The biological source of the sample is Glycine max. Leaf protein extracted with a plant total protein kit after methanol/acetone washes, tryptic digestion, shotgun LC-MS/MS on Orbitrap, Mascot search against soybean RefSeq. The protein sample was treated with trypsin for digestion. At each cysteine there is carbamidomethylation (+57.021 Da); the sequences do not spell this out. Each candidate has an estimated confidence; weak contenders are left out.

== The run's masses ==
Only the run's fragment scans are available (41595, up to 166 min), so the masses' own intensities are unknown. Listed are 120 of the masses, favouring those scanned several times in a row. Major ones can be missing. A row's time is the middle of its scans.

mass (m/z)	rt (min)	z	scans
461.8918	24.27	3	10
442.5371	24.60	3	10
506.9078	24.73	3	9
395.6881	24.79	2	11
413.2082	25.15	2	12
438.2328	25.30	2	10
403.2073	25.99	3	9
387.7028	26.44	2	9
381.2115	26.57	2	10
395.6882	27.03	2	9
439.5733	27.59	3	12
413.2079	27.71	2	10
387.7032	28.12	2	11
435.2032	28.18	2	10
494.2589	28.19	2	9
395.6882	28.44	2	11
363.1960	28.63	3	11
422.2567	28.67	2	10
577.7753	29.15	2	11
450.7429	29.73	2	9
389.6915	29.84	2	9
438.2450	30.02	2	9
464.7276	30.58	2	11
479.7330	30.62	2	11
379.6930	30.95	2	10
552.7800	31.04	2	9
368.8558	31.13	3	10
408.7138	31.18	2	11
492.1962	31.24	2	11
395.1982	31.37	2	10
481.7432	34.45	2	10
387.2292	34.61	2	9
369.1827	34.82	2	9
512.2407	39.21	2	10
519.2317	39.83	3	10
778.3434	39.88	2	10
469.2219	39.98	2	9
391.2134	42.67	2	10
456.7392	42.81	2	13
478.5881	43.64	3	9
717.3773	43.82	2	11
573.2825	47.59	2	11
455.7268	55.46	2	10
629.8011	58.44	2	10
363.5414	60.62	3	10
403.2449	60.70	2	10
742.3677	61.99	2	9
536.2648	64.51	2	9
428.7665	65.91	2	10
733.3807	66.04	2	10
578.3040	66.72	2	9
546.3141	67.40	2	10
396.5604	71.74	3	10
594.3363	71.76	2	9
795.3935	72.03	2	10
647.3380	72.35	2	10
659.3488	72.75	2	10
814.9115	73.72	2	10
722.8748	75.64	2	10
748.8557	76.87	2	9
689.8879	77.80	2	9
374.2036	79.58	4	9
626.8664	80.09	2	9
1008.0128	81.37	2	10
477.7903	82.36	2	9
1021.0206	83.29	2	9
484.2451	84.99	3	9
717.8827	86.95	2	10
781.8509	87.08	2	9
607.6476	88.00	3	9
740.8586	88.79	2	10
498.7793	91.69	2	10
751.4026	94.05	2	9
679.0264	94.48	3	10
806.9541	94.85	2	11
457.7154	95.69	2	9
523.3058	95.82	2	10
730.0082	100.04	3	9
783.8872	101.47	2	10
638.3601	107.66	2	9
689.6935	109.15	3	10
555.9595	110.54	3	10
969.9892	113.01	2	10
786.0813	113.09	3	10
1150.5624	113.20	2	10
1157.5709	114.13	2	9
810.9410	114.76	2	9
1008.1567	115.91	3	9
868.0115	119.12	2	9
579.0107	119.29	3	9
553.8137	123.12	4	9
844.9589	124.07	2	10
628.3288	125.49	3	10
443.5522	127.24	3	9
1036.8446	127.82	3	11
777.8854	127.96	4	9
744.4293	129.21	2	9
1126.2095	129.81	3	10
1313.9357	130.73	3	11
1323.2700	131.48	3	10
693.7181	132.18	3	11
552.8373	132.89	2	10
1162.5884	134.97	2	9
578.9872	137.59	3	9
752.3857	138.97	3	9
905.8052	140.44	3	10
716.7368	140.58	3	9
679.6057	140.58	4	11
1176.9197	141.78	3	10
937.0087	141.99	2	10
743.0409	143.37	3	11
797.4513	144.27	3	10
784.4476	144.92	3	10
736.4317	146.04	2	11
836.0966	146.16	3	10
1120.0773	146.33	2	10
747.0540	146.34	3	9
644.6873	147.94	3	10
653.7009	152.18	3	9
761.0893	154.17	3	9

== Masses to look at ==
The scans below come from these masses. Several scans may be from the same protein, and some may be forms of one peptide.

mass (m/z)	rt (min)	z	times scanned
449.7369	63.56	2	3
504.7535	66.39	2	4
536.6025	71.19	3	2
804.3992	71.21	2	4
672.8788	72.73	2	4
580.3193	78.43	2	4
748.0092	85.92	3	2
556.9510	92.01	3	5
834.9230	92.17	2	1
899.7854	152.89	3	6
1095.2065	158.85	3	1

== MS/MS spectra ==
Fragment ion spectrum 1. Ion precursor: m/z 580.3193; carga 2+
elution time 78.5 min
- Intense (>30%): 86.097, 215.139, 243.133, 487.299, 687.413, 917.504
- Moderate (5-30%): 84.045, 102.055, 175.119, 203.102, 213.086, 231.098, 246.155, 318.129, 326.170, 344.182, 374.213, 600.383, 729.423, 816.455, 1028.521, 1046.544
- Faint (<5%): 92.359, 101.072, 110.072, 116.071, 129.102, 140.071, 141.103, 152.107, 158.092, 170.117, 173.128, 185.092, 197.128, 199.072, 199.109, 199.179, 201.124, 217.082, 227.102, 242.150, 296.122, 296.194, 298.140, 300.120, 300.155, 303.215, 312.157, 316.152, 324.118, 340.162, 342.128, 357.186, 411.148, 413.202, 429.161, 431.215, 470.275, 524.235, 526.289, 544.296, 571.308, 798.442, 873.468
Peak annotations: 175.119 y1; 246.155 y2; 374.213 y3; 487.299 y4; 600.383 y5; 687.413 y6; 816.455 y7; 917.504 y8; 1046.544 y9; 243.133 b2; 344.182 b3; 158.092 y1-NH3; 357.186 y3-NH3; 470.275 y4-NH3; 798.442 y7-H2O; 326.170 b3-H2O; 215.139 a2; 571.308 p-H2O²⁺; 173.128 internal SL-CO; 199.072 internal ES-H2O; 201.124 internal SL; 203.102 internal ET-CO; 213.086 internal ET-H2O; 217.082 internal ES; 231.098 internal ET; 242.150 internal LQ; 300.120 internal TES-H2O; 318.129 internal TES; 431.215 internal TESL; 84.045 immonium E-H2O; 86.097 immonium L/I; 101.072 immonium Q; 102.055 immonium E
ID: LETESLLQAR - 99%
From: NAD-dependent epimerase/dehydratase domain-containing protein (LOC100791076, I1JR38)

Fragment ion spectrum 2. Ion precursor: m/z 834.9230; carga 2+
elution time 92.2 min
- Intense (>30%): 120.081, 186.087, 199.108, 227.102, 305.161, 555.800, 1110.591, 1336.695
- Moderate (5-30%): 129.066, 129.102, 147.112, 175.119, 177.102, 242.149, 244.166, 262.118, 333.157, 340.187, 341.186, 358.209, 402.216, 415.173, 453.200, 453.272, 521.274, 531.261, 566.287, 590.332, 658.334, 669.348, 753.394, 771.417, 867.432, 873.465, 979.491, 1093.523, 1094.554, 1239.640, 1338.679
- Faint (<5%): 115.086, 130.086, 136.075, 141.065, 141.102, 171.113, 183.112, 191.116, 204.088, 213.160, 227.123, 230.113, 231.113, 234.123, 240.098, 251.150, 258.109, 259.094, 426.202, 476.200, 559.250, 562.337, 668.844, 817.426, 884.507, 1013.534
Peak annotations: 147.112 y1; 244.166 y2; 358.209 y3; 521.274 y4; 658.334 y5; 771.417 y6; 884.507 y7; 1013.534 y8; 1110.591 y9; 555.800 y9²⁺; 1239.640 y10; 1336.695 y11; 668.844 y11²⁺; 129.066 b2; 186.087 b3; 333.157 b4; 559.250 b6; 129.102 y1-H2O; 130.086 y1-NH3; 341.186 y3-NH3; 305.161 a4; 531.261 a6; 199.108 internal PE-CO; 227.102 internal PE; 251.150 internal IH; 262.118 internal GGF; 340.187 internal PEI; 415.173 internal HYN; 453.200 internal PEPE; 453.272 internal PEII; 566.287 internal PEPEI; 590.332 internal PEIIH; 753.394 internal PEIIHY; 120.081 immonium F; 136.075 immonium Y; 669.348 y11²⁺ 13C
ID: AGGFPEPEIIHYNPK - 99%
From: NAD-dependent epimerase/dehydratase domain-containing protein (LOC100791076, I1JR38)

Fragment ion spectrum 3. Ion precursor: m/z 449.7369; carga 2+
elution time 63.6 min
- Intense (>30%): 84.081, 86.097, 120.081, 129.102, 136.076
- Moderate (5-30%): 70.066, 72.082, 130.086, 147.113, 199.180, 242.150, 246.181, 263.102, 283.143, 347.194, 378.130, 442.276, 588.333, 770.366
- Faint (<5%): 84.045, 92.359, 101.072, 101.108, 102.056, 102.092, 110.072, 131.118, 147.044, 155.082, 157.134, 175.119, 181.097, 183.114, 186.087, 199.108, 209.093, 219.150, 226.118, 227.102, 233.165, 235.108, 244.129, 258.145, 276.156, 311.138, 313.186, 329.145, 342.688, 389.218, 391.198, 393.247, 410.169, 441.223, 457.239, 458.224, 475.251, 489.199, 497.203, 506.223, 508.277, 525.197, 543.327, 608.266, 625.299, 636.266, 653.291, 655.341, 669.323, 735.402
Peak annotations: 147.113 y1; 246.181 y2; 393.247 y3; 508.277 y4; 655.341 y5; 770.366 y6; 244.129 b2; 391.198 b3; 506.223 b4; 653.291 b5; 129.102 y1-H2O; 130.086 y1-NH3; 226.118 b2-H2O; 227.102 b2-NH3; 489.199 b4-NH3; 636.266 b5-NH3; 101.108 a1; 625.299 a5; 441.223 p-NH3²⁺; 378.130 internal DFD; 410.169 internal FDF; 525.197 internal DFDF; 72.082 immonium V; 84.081 immonium K-NH3; 120.081 immonium F
ID: KDFDFVK - 99%
From: NAD-dependent epimerase/dehydratase domain-containing protein (LOC100791076, I1JR38)
Likely also present: YFLQAEK (2+, m/z 449.74): 276.156 y2; 311.138 b2; 347.194 y3; 475.251 y4; 588.333 y5; 735.402 y6

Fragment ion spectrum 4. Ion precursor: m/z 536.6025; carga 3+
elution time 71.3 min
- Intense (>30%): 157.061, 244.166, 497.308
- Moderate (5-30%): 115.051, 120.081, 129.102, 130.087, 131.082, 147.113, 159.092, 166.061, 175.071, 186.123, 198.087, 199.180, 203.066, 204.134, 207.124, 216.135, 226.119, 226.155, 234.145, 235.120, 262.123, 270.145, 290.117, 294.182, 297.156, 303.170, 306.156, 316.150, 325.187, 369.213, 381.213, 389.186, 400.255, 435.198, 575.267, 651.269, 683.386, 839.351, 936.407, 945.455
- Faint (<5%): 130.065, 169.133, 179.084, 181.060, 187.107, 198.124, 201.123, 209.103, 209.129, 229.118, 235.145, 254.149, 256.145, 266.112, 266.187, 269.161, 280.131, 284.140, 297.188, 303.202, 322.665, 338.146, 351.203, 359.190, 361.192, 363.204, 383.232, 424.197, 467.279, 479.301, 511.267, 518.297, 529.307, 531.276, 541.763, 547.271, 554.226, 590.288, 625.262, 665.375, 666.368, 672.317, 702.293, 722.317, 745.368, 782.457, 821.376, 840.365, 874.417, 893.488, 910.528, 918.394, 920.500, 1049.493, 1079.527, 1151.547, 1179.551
Peak annotations: 147.113 y1; 244.166 y2; 359.190 y3; 529.307 y5; 322.665 y6²⁺; 745.368 y7; 874.417 y8; 945.455 y9; 541.763 y10²⁺; 1179.551 y11; 590.288 y11²⁺; 203.066 b2; 316.150 b3; 129.102 y1-H2O; 130.087 y1-NH3; 226.155 y2-H2O; 256.145 y5-H2O²⁺; 175.071 a2; 306.156 internal PHA; 338.146 internal HAE; 435.198 internal PHAE; 651.269 internal PHAETD
ID: SDLLPHAETDAVDPK - 99%
From: NAD-dependent epimerase/dehydratase domain-containing protein (LOC100791076, I1JR38)

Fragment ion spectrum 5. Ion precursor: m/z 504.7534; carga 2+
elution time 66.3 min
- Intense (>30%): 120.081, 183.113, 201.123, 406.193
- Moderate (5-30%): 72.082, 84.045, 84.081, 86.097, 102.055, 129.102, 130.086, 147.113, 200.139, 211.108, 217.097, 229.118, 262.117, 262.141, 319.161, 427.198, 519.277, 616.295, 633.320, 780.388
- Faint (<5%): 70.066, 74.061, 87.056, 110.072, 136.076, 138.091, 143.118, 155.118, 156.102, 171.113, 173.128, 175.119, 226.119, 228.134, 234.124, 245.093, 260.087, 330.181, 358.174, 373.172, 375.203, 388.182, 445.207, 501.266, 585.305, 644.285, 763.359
Peak annotations: 147.113 y1; 262.141 y2; 319.161 y3; 406.193 y4; 519.277 y5; 633.320 y6; 780.388 y7; 229.118 b2; 129.102 y1-H2O; 130.086 y1-NH3; 388.182 y4-H2O; 501.266 y5-H2O; 616.295 y6-NH3; 763.359 y7-NH3; 211.108 b2-H2O; 358.174 b3-H2O; 585.305 b5-H2O; 102.055 a1; 201.123 a2; 200.139 internal NI-CO; 228.134 internal NI; 234.124 internal FN-CO; 260.087 internal SGD; 262.117 internal FN; 373.172 internal ISGD; 375.203 internal FNI; 72.082 immonium V; 84.045 immonium E-H2O; 84.081 immonium K-NH3; 86.097 immonium L/I; 87.056 immonium N; 120.081 immonium F
ID: EVFNISGDK - 99%
From: NAD-dependent epimerase/dehydratase domain-containing protein (LOC100791076, I1JR38)

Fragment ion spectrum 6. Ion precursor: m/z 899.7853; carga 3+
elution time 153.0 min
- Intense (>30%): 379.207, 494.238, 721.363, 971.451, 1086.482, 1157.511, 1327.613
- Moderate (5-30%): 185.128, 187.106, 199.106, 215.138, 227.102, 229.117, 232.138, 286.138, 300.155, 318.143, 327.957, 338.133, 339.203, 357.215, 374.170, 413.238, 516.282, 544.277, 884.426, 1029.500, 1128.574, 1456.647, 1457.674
Peak annotations: 232.138 y2; 379.207 y3; 494.238 y4; 721.363 y6; 884.426 y7; 971.451 y8; 1086.482 y9; 1157.511 y10; 1327.613 y12; 1456.647 y13; 187.106 b2; 357.215 b4; 1029.500 b10; 339.203 b4-H2O; 185.128 internal LA; 199.106 internal EP-CO; 227.102 internal EP; 229.117 internal VE; 286.138 internal VEG; 300.155 internal GLE; 374.170 internal PEF; 413.238 internal LGLE; 544.277 internal PEFGL
ID: SVLGLEPEFGLVEGLADSYNLDFGR - 99%
From: NAD-dependent epimerase/dehydratase domain-containing protein (LOC100791076, I1JR38)

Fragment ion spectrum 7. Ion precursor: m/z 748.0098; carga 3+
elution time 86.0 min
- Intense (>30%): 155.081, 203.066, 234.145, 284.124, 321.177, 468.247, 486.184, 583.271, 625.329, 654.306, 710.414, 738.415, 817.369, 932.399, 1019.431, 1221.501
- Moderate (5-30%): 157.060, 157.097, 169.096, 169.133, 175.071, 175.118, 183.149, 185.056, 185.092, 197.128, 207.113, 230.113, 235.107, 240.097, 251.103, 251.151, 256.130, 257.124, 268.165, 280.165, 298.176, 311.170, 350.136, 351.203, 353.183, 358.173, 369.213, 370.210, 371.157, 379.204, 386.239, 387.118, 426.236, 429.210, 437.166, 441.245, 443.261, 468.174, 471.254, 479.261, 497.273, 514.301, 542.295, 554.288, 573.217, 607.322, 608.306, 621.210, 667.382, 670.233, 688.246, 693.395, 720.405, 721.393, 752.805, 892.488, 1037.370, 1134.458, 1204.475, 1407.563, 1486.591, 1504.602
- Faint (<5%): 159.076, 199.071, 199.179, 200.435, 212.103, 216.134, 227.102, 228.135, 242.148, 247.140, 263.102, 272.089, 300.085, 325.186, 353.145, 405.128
Peak annotations: 234.145 y2; 321.177 y3; 468.247 y4; 583.271 y5; 654.306 y6; 817.369 y7; 932.399 y8; 1019.431 y9; 1134.458 y10; 1221.501 y11; 1407.563 y13; 1504.602 y14; 752.805 y14²⁺; 169.096 b2; 268.165 b3; 369.213 b4; 497.273 b5; 625.329 b6; 738.415 b7; 892.488 b9; 216.134 y2-H2O; 1204.475 y11-NH3; 1486.591 y14-H2O; 351.203 b4-H2O; 479.261 b5-H2O; 607.322 b6-H2O; 608.306 b6-NH3; 720.405 b7-H2O; 721.393 b7-NH3; 710.414 a7; 155.081 internal PG; 157.060 internal SS-H2O; 169.133 internal PV-CO; 175.071 internal SS; 185.056 internal SD-H2O; 197.128 internal PV; 203.066 internal SD; 207.113 internal YA-CO; 212.103 internal TQ-H2O; 230.113 internal TQ; 235.107 internal YA; 242.148 internal QL; 257.124 internal QQ; 263.102 internal DF; 280.165 internal PVT-H2O; 284.124 internal PGE; 298.176 internal PVT; 350.136 internal DYA; 358.173 internal TQQ; 370.210 internal QQL; 371.157 internal PGES; 405.128 internal SDSD; 426.236 internal PVTQ; 437.166 internal SDYA; 471.254 internal TQQL; 486.184 internal PGESD; 573.217 internal PGESDS
ID: APVTQQLPGESDSDYADFSSK - 99%
From: NAD-dependent epimerase/dehydratase domain-containing protein (LOC100791076, I1JR38)

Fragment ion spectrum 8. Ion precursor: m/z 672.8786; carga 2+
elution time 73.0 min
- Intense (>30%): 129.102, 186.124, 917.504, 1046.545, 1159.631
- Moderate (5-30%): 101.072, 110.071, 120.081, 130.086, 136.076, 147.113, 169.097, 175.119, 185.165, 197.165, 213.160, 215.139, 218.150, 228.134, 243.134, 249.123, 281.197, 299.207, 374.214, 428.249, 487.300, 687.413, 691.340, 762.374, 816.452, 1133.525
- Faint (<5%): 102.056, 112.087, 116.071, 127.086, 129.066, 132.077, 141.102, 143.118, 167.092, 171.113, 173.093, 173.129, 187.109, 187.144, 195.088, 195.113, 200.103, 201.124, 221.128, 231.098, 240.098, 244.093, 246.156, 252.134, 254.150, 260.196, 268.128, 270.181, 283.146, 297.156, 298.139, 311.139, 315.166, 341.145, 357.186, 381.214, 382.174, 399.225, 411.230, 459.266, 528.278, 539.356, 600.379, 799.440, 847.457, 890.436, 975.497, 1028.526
Compared with scan 1, this peptide measures about 185.12 Da heavier. The peaks in common include scan 1's y2, y3, y4, y5, y6, y7, y8 and y9. Moved by the same mass: that scan's b2 to 428.249 (b4 here).
Peak annotations: 175.119 y1; 246.156 y2; 374.214 y3; 487.300 y4; 600.379 y5; 687.413 y6; 816.452 y7; 917.504 y8; 1046.545 y9; 1159.631 y10; 186.124 b2; 299.207 b3; 428.249 b4; 357.186 y3-NH3; 169.097 b2-NH3; 281.197 b3-H2O; 173.129 internal SL-CO; 200.103 internal QA; 201.124 internal SL; 215.139 internal LE-CO; 231.098 internal ET; 243.134 internal LE; 101.072 immonium Q; 102.056 immonium E; 112.087 immonium R-NH3
ID: GKLETESLLQAR - 99%
From: NAD-dependent epimerase/dehydratase domain-containing protein (LOC100791076, I1JR38)

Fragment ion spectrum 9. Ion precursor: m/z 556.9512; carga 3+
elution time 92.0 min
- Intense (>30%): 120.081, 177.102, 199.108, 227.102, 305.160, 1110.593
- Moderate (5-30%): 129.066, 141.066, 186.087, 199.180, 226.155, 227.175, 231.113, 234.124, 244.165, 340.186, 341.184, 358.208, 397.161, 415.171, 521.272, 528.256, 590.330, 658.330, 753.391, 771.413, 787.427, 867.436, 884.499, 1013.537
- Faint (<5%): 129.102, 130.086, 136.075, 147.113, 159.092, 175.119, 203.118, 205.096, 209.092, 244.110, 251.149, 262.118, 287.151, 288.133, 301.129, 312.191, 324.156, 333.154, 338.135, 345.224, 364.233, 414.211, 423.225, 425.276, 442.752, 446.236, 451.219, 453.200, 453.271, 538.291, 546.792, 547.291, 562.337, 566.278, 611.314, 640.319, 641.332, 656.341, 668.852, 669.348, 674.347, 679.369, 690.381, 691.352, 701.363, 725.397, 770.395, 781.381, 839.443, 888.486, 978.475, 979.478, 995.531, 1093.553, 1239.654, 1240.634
Same neutral mass as scan 2, in a different charge state and at about the same time. Recurring here: scan 2's y3, y4, y5, y6, y7, y8, y9 and y11²⁺.
Peak annotations: 147.113 y1; 244.165 y2; 358.208 y3; 521.272 y4; 658.330 y5; 771.413 y6; 884.499 y7; 442.752 y7²⁺; 1013.537 y8; 1110.593 y9; 668.852 y11²⁺; 129.066 b2; 186.087 b3; 333.154 b4; 129.102 y1-H2O; 130.086 y1-NH3; 226.155 y2-H2O; 341.184 y3-NH3; 995.531 y8-H2O; 546.792 y9-H2O²⁺; 547.291 y9-NH3²⁺; 611.314 y10-H2O²⁺; 305.160 a4; 177.102 internal GF-CO; 199.108 internal PE-CO; 199.180 internal II-CO; 205.096 internal GF; 209.092 internal PE-H2O; 227.102 internal PE; 227.175 internal II; 251.149 internal IH; 262.118 internal GGF; 301.129 internal HY; 324.156 internal PEP; 340.186 internal PEI; 364.233 internal IIH; 414.211 internal IHY; 415.171 internal HYN; 453.200 internal PEPE; 453.271 internal PEII; 528.256 internal IHYN; 566.278 internal PEPEI; 590.330 internal PEIIH; 679.369 internal PEPEII; 753.391 internal PEIIHY; 120.081 immonium F; 136.075 immonium Y; 669.348 y11²⁺ 13C
ID: AGGFPEPEIIHYNPK - 99%
From: NAD-dependent epimerase/dehydratase domain-containing protein (LOC100791076, I1JR38)

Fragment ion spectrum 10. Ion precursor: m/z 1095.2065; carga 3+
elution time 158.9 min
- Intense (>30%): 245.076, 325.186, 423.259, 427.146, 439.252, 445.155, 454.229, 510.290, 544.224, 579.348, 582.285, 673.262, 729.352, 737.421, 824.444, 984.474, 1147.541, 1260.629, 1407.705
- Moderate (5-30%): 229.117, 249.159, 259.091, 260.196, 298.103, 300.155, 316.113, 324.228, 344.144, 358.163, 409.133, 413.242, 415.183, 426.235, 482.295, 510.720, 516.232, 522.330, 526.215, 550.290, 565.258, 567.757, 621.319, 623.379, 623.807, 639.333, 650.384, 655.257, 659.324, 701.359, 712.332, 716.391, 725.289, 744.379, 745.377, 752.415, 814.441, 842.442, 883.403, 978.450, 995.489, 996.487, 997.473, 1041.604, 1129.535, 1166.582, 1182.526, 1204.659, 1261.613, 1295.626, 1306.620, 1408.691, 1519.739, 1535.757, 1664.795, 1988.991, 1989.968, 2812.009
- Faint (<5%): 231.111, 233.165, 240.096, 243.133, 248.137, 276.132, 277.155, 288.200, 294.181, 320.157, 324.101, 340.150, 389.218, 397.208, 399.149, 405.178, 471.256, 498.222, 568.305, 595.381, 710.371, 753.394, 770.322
Peak annotations: 260.196 y2; 423.259 y3; 522.330 y4; 579.348 y5; 650.384 y6; 737.421 y7; 824.444 y8; 984.474 y9; 1147.541 y10; 1260.629 y11; 1407.705 y12; 1535.757 y13; 1664.795 y14; 1988.991 y17; 316.113 b3; 445.155 b4; 544.224 b5; 673.262 b6; 770.322 b7; 883.403 b8; 996.487 b9; 1295.626 b12; 1129.535 y10-H2O; 298.103 b3-H2O; 427.146 b4-H2O; 526.215 b5-H2O; 655.257 b6-H2O; 516.232 a5; 229.117 internal EV; 243.133 internal LE; 245.076 internal DE; 248.137 internal QF-CO; 249.159 internal IY-CO; 276.132 internal QF; 277.155 internal IY; 300.155 internal LDA; 320.157 internal GVY; 324.101 internal YC; 324.228 internal PIL; 325.186 internal LPN; 344.144 internal DEV; 389.218 internal QFI; 397.208 internal DALP; 405.178 internal EQF; 413.242 internal ILDA; 415.183 internal ADEV; 439.252 internal VEPI; 454.229 internal PNLE; 510.290 internal PILDA; 582.285 internal PNLEQ; 623.379 internal PILDAL; 729.352 internal PNLEQF
ID: EADEVEPILDALPNLEQFIYCSSAGVYLK - 99%
From: NAD-dependent epimerase/dehydratase domain-containing protein (LOC100791076, I1JR38)

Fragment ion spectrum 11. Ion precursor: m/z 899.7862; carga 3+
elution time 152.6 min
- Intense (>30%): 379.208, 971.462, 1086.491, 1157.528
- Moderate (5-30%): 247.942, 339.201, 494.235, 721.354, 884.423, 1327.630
The same precursor as scan 6 and at about the same time. Shared peaks include scan 6's y3, y4, y6, y7, y8, y9, y10 and y12.
Peak annotations: 379.208 y3; 494.235 y4; 721.354 y6; 884.423 y7; 971.462 y8; 1086.491 y9; 1157.528 y10; 1327.630 y12; 339.201 b4-H2O
ID: SVLGLEPEFGLVEGLADSYNLDFGR - 90%
From: NAD-dependent epimerase/dehydratase domain-containing protein (LOC100791076, I1JR38)

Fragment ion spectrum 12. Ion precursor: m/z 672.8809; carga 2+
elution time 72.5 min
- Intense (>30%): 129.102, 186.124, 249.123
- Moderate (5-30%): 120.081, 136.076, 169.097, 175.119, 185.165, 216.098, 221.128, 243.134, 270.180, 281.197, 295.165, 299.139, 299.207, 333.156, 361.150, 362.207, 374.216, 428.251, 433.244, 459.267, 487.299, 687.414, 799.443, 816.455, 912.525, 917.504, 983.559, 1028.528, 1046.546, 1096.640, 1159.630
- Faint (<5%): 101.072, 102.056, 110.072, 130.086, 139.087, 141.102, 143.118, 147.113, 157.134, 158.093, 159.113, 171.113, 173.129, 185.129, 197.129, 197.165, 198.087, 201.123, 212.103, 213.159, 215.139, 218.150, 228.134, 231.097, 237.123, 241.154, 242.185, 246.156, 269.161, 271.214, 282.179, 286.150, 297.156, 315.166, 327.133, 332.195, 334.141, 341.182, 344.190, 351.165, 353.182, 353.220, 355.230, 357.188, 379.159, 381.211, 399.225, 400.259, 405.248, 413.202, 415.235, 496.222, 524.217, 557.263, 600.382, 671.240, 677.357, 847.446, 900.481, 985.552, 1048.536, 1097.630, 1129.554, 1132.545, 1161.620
The same precursor as scan 8 and at about the same time. The peaks in common include scan 8's y3, y4, y5, y6, y7, y8, y9 and y10.
Peak annotations: 175.119 y1; 246.156 y2; 374.216 y3; 487.299 y4; 600.382 y5; 687.414 y6; 816.455 y7; 917.504 y8; 1046.546 y9; 1159.630 y10; 186.124 b2; 299.207 b3; 428.251 b4; 158.093 y1-NH3; 357.188 y3-NH3; 900.481 y8-NH3; 1028.528 y9-H2O; 169.097 b2-NH3; 281.197 b3-H2O; 282.179 b3-NH3; 271.214 a3; 101.072 immonium Q; 102.056 immonium E
ID: GKLETESLLQAR - 99%
From: NAD-dependent epimerase/dehydratase domain-containing protein (LOC100791076, I1JR38)

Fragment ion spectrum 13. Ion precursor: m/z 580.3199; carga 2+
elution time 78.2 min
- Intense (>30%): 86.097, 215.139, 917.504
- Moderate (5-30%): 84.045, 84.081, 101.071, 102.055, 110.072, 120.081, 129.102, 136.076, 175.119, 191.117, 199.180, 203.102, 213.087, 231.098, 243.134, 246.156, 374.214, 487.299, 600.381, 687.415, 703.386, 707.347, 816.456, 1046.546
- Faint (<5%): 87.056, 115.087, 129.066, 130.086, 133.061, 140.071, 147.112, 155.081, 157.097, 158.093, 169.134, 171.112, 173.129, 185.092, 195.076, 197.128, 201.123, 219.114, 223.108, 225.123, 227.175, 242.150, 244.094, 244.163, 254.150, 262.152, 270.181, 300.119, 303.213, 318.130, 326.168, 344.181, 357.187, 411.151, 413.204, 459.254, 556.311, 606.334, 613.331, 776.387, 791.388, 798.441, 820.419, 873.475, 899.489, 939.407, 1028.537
Same precursor as scan 1 and at about the same time. The peaks in common include that scan's y2, y3, y4, y5, y6, y7, y8 and y9.
Peak annotations: 175.119 y1; 246.156 y2; 374.214 y3; 487.299 y4; 600.381 y5; 687.415 y6; 816.456 y7; 917.504 y8; 459.254 y8²⁺; 1046.546 y9; 243.134 b2; 344.181 b3; 158.093 y1-NH3; 357.187 y3-NH3; 798.441 y7-H2O; 899.489 y8-H2O; 1028.537 y9-H2O; 225.123 b2-H2O; 326.168 b3-H2O; 215.139 a2; 173.129 internal SL-CO; 199.180 internal LL-CO; 201.123 internal SL; 203.102 internal ET-CO; 213.087 internal ET-H2O; 227.175 internal LL; 231.098 internal ET; 242.150 internal LQ; 300.119 internal TES-H2O; 318.130 internal TES; 84.045 immonium E-H2O; 86.097 immonium L/I; 101.071 immonium Q; 102.055 immonium E
ID: LETESLLQAR - 99%
From: NAD-dependent epimerase/dehydratase domain-containing protein (LOC100791076, I1JR38)

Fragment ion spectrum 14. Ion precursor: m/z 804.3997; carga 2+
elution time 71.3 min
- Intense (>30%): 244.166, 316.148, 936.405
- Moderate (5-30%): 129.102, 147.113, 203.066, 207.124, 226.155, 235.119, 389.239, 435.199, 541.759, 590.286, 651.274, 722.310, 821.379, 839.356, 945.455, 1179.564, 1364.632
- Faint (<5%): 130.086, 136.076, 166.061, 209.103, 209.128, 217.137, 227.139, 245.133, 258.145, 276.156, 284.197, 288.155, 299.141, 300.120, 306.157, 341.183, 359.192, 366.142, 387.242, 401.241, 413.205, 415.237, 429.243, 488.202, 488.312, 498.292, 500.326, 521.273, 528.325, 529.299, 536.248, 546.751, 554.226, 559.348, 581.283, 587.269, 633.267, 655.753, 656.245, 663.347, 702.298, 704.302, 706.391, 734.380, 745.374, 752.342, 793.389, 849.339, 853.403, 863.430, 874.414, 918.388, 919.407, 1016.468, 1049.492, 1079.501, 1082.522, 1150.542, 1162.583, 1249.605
Same neutral mass as scan 4, in a different charge state and at about the same time. The peaks in common include scan 4's y3, y5, y7, y8, y9, y10²⁺, y11 and y11²⁺.
Peak annotations: 147.113 y1; 244.166 y2; 359.192 y3; 529.299 y5; 745.374 y7; 874.414 y8; 945.455 y9; 1082.522 y10; 541.759 y10²⁺; 1179.564 y11; 590.286 y11²⁺; 203.066 b2; 316.148 b3; 663.347 b6; 734.380 b7; 863.430 b8; 1079.501 b10; 1150.542 b11; 1249.605 b12; 1364.632 b13; 129.102 y1-H2O; 130.086 y1-NH3; 226.155 y2-H2O; 227.139 y2-NH3; 341.183 y3-H2O; 581.283 y11-H2O²⁺; 288.155 a3; 706.391 a7; 207.124 internal PH-CO; 209.103 internal HA; 235.119 internal PH; 306.157 internal PHA; 435.199 internal PHAE; 536.248 internal PHAET; 651.274 internal PHAETD
ID: SDLLPHAETDAVDPK - 99%
From: NAD-dependent epimerase/dehydratase domain-containing protein (LOC100791076, I1JR38)

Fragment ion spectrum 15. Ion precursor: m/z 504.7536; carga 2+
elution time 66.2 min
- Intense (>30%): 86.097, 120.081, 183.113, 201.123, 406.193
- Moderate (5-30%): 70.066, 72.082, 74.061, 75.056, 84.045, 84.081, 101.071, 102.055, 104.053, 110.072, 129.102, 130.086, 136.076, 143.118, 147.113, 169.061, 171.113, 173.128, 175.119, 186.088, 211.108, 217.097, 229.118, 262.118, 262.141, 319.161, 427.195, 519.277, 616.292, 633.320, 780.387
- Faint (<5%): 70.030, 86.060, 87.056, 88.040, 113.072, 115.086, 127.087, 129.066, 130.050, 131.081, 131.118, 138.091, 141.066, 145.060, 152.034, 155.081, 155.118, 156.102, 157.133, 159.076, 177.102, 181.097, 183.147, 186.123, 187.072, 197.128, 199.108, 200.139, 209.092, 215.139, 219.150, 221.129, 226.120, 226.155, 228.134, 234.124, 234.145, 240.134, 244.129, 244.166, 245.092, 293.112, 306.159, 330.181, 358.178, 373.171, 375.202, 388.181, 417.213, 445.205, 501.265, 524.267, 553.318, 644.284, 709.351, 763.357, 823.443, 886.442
The same precursor as scan 5 and at about the same time. Recurring here: that scan's b2, y1, y2, y3, y4, y5, y6 and y7.
Peak annotations: 147.113 y1; 262.141 y2; 319.161 y3; 406.193 y4; 519.277 y5; 633.320 y6; 780.387 y7; 229.118 b2; 129.102 y1-H2O; 130.086 y1-NH3; 244.129 y2-H2O; 388.181 y4-H2O; 501.265 y5-H2O; 616.292 y6-NH3; 763.357 y7-NH3; 211.108 b2-H2O; 358.178 b3-H2O; 102.055 a1; 201.123 a2; 145.060 internal SG; 200.139 internal NI-CO; 228.134 internal NI; 234.124 internal FN-CO; 262.118 internal FN; 373.171 internal ISGD; 375.202 internal FNI; 72.082 immonium V; 84.045 immonium E-H2O; 84.081 immonium K-NH3; 86.097 immonium L/I; 87.056 immonium N; 88.040 immonium D; 120.081 immonium F
ID: EVFNISGDK - 99%
From: NAD-dependent epimerase/dehydratase domain-containing protein (LOC100791076, I1JR38)

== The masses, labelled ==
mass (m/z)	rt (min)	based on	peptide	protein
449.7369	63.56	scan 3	KDFDFVK	NAD-dependent epimerase/dehydratase domain-containing protein (I1JR38)
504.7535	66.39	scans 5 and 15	EVFNISGDK	NAD-dependent epimerase/dehydratase domain-containing protein (I1JR38)
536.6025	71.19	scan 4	SDLLPHAETDAVDPK	NAD-dependent epimerase/dehydratase domain-containing protein (I1JR38)
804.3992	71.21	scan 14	SDLLPHAETDAVDPK	NAD-dependent epimerase/dehydratase domain-containing protein (I1JR38)
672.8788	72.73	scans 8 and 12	GKLETESLLQAR	NAD-dependent epimerase/dehydratase domain-containing protein (I1JR38)
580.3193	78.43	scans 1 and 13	LETESLLQAR	NAD-dependent epimerase/dehydratase domain-containing protein (I1JR38)
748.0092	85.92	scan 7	APVTQQLPGESDSDYADFSSK	NAD-dependent epimerase/dehydratase domain-containing protein (I1JR38)
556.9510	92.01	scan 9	AGGFPEPEIIHYNPK	NAD-dependent epimerase/dehydratase domain-containing protein (I1JR38)
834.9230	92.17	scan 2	AGGFPEPEIIHYNPK	NAD-dependent epimerase/dehydratase domain-containing protein (I1JR38)
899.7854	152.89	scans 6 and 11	SVLGLEPEFGLVEGLADSYNLDFGR	NAD-dependent epimerase/dehydratase domain-containing protein (I1JR38)
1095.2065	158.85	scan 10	EADEVEPILDALPNLEQFIYCSSAGVYLK	NAD-dependent epimerase/dehydratase domain-containing protein (I1JR38)

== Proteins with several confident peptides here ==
- Scans 1, 2, 3, 4, 5, 6, 7, 8, 9, 10, 11, 12, 13, 14 and 15: 9 peptides of NAD-dependent epimerase/dehydratase domain-containing protein (LOC100791076, I1JR38). These scans cover residues 88-108, 117-123, 141-184, 189-200, 269-277, 291-305 and 331-355 of its 378 residues.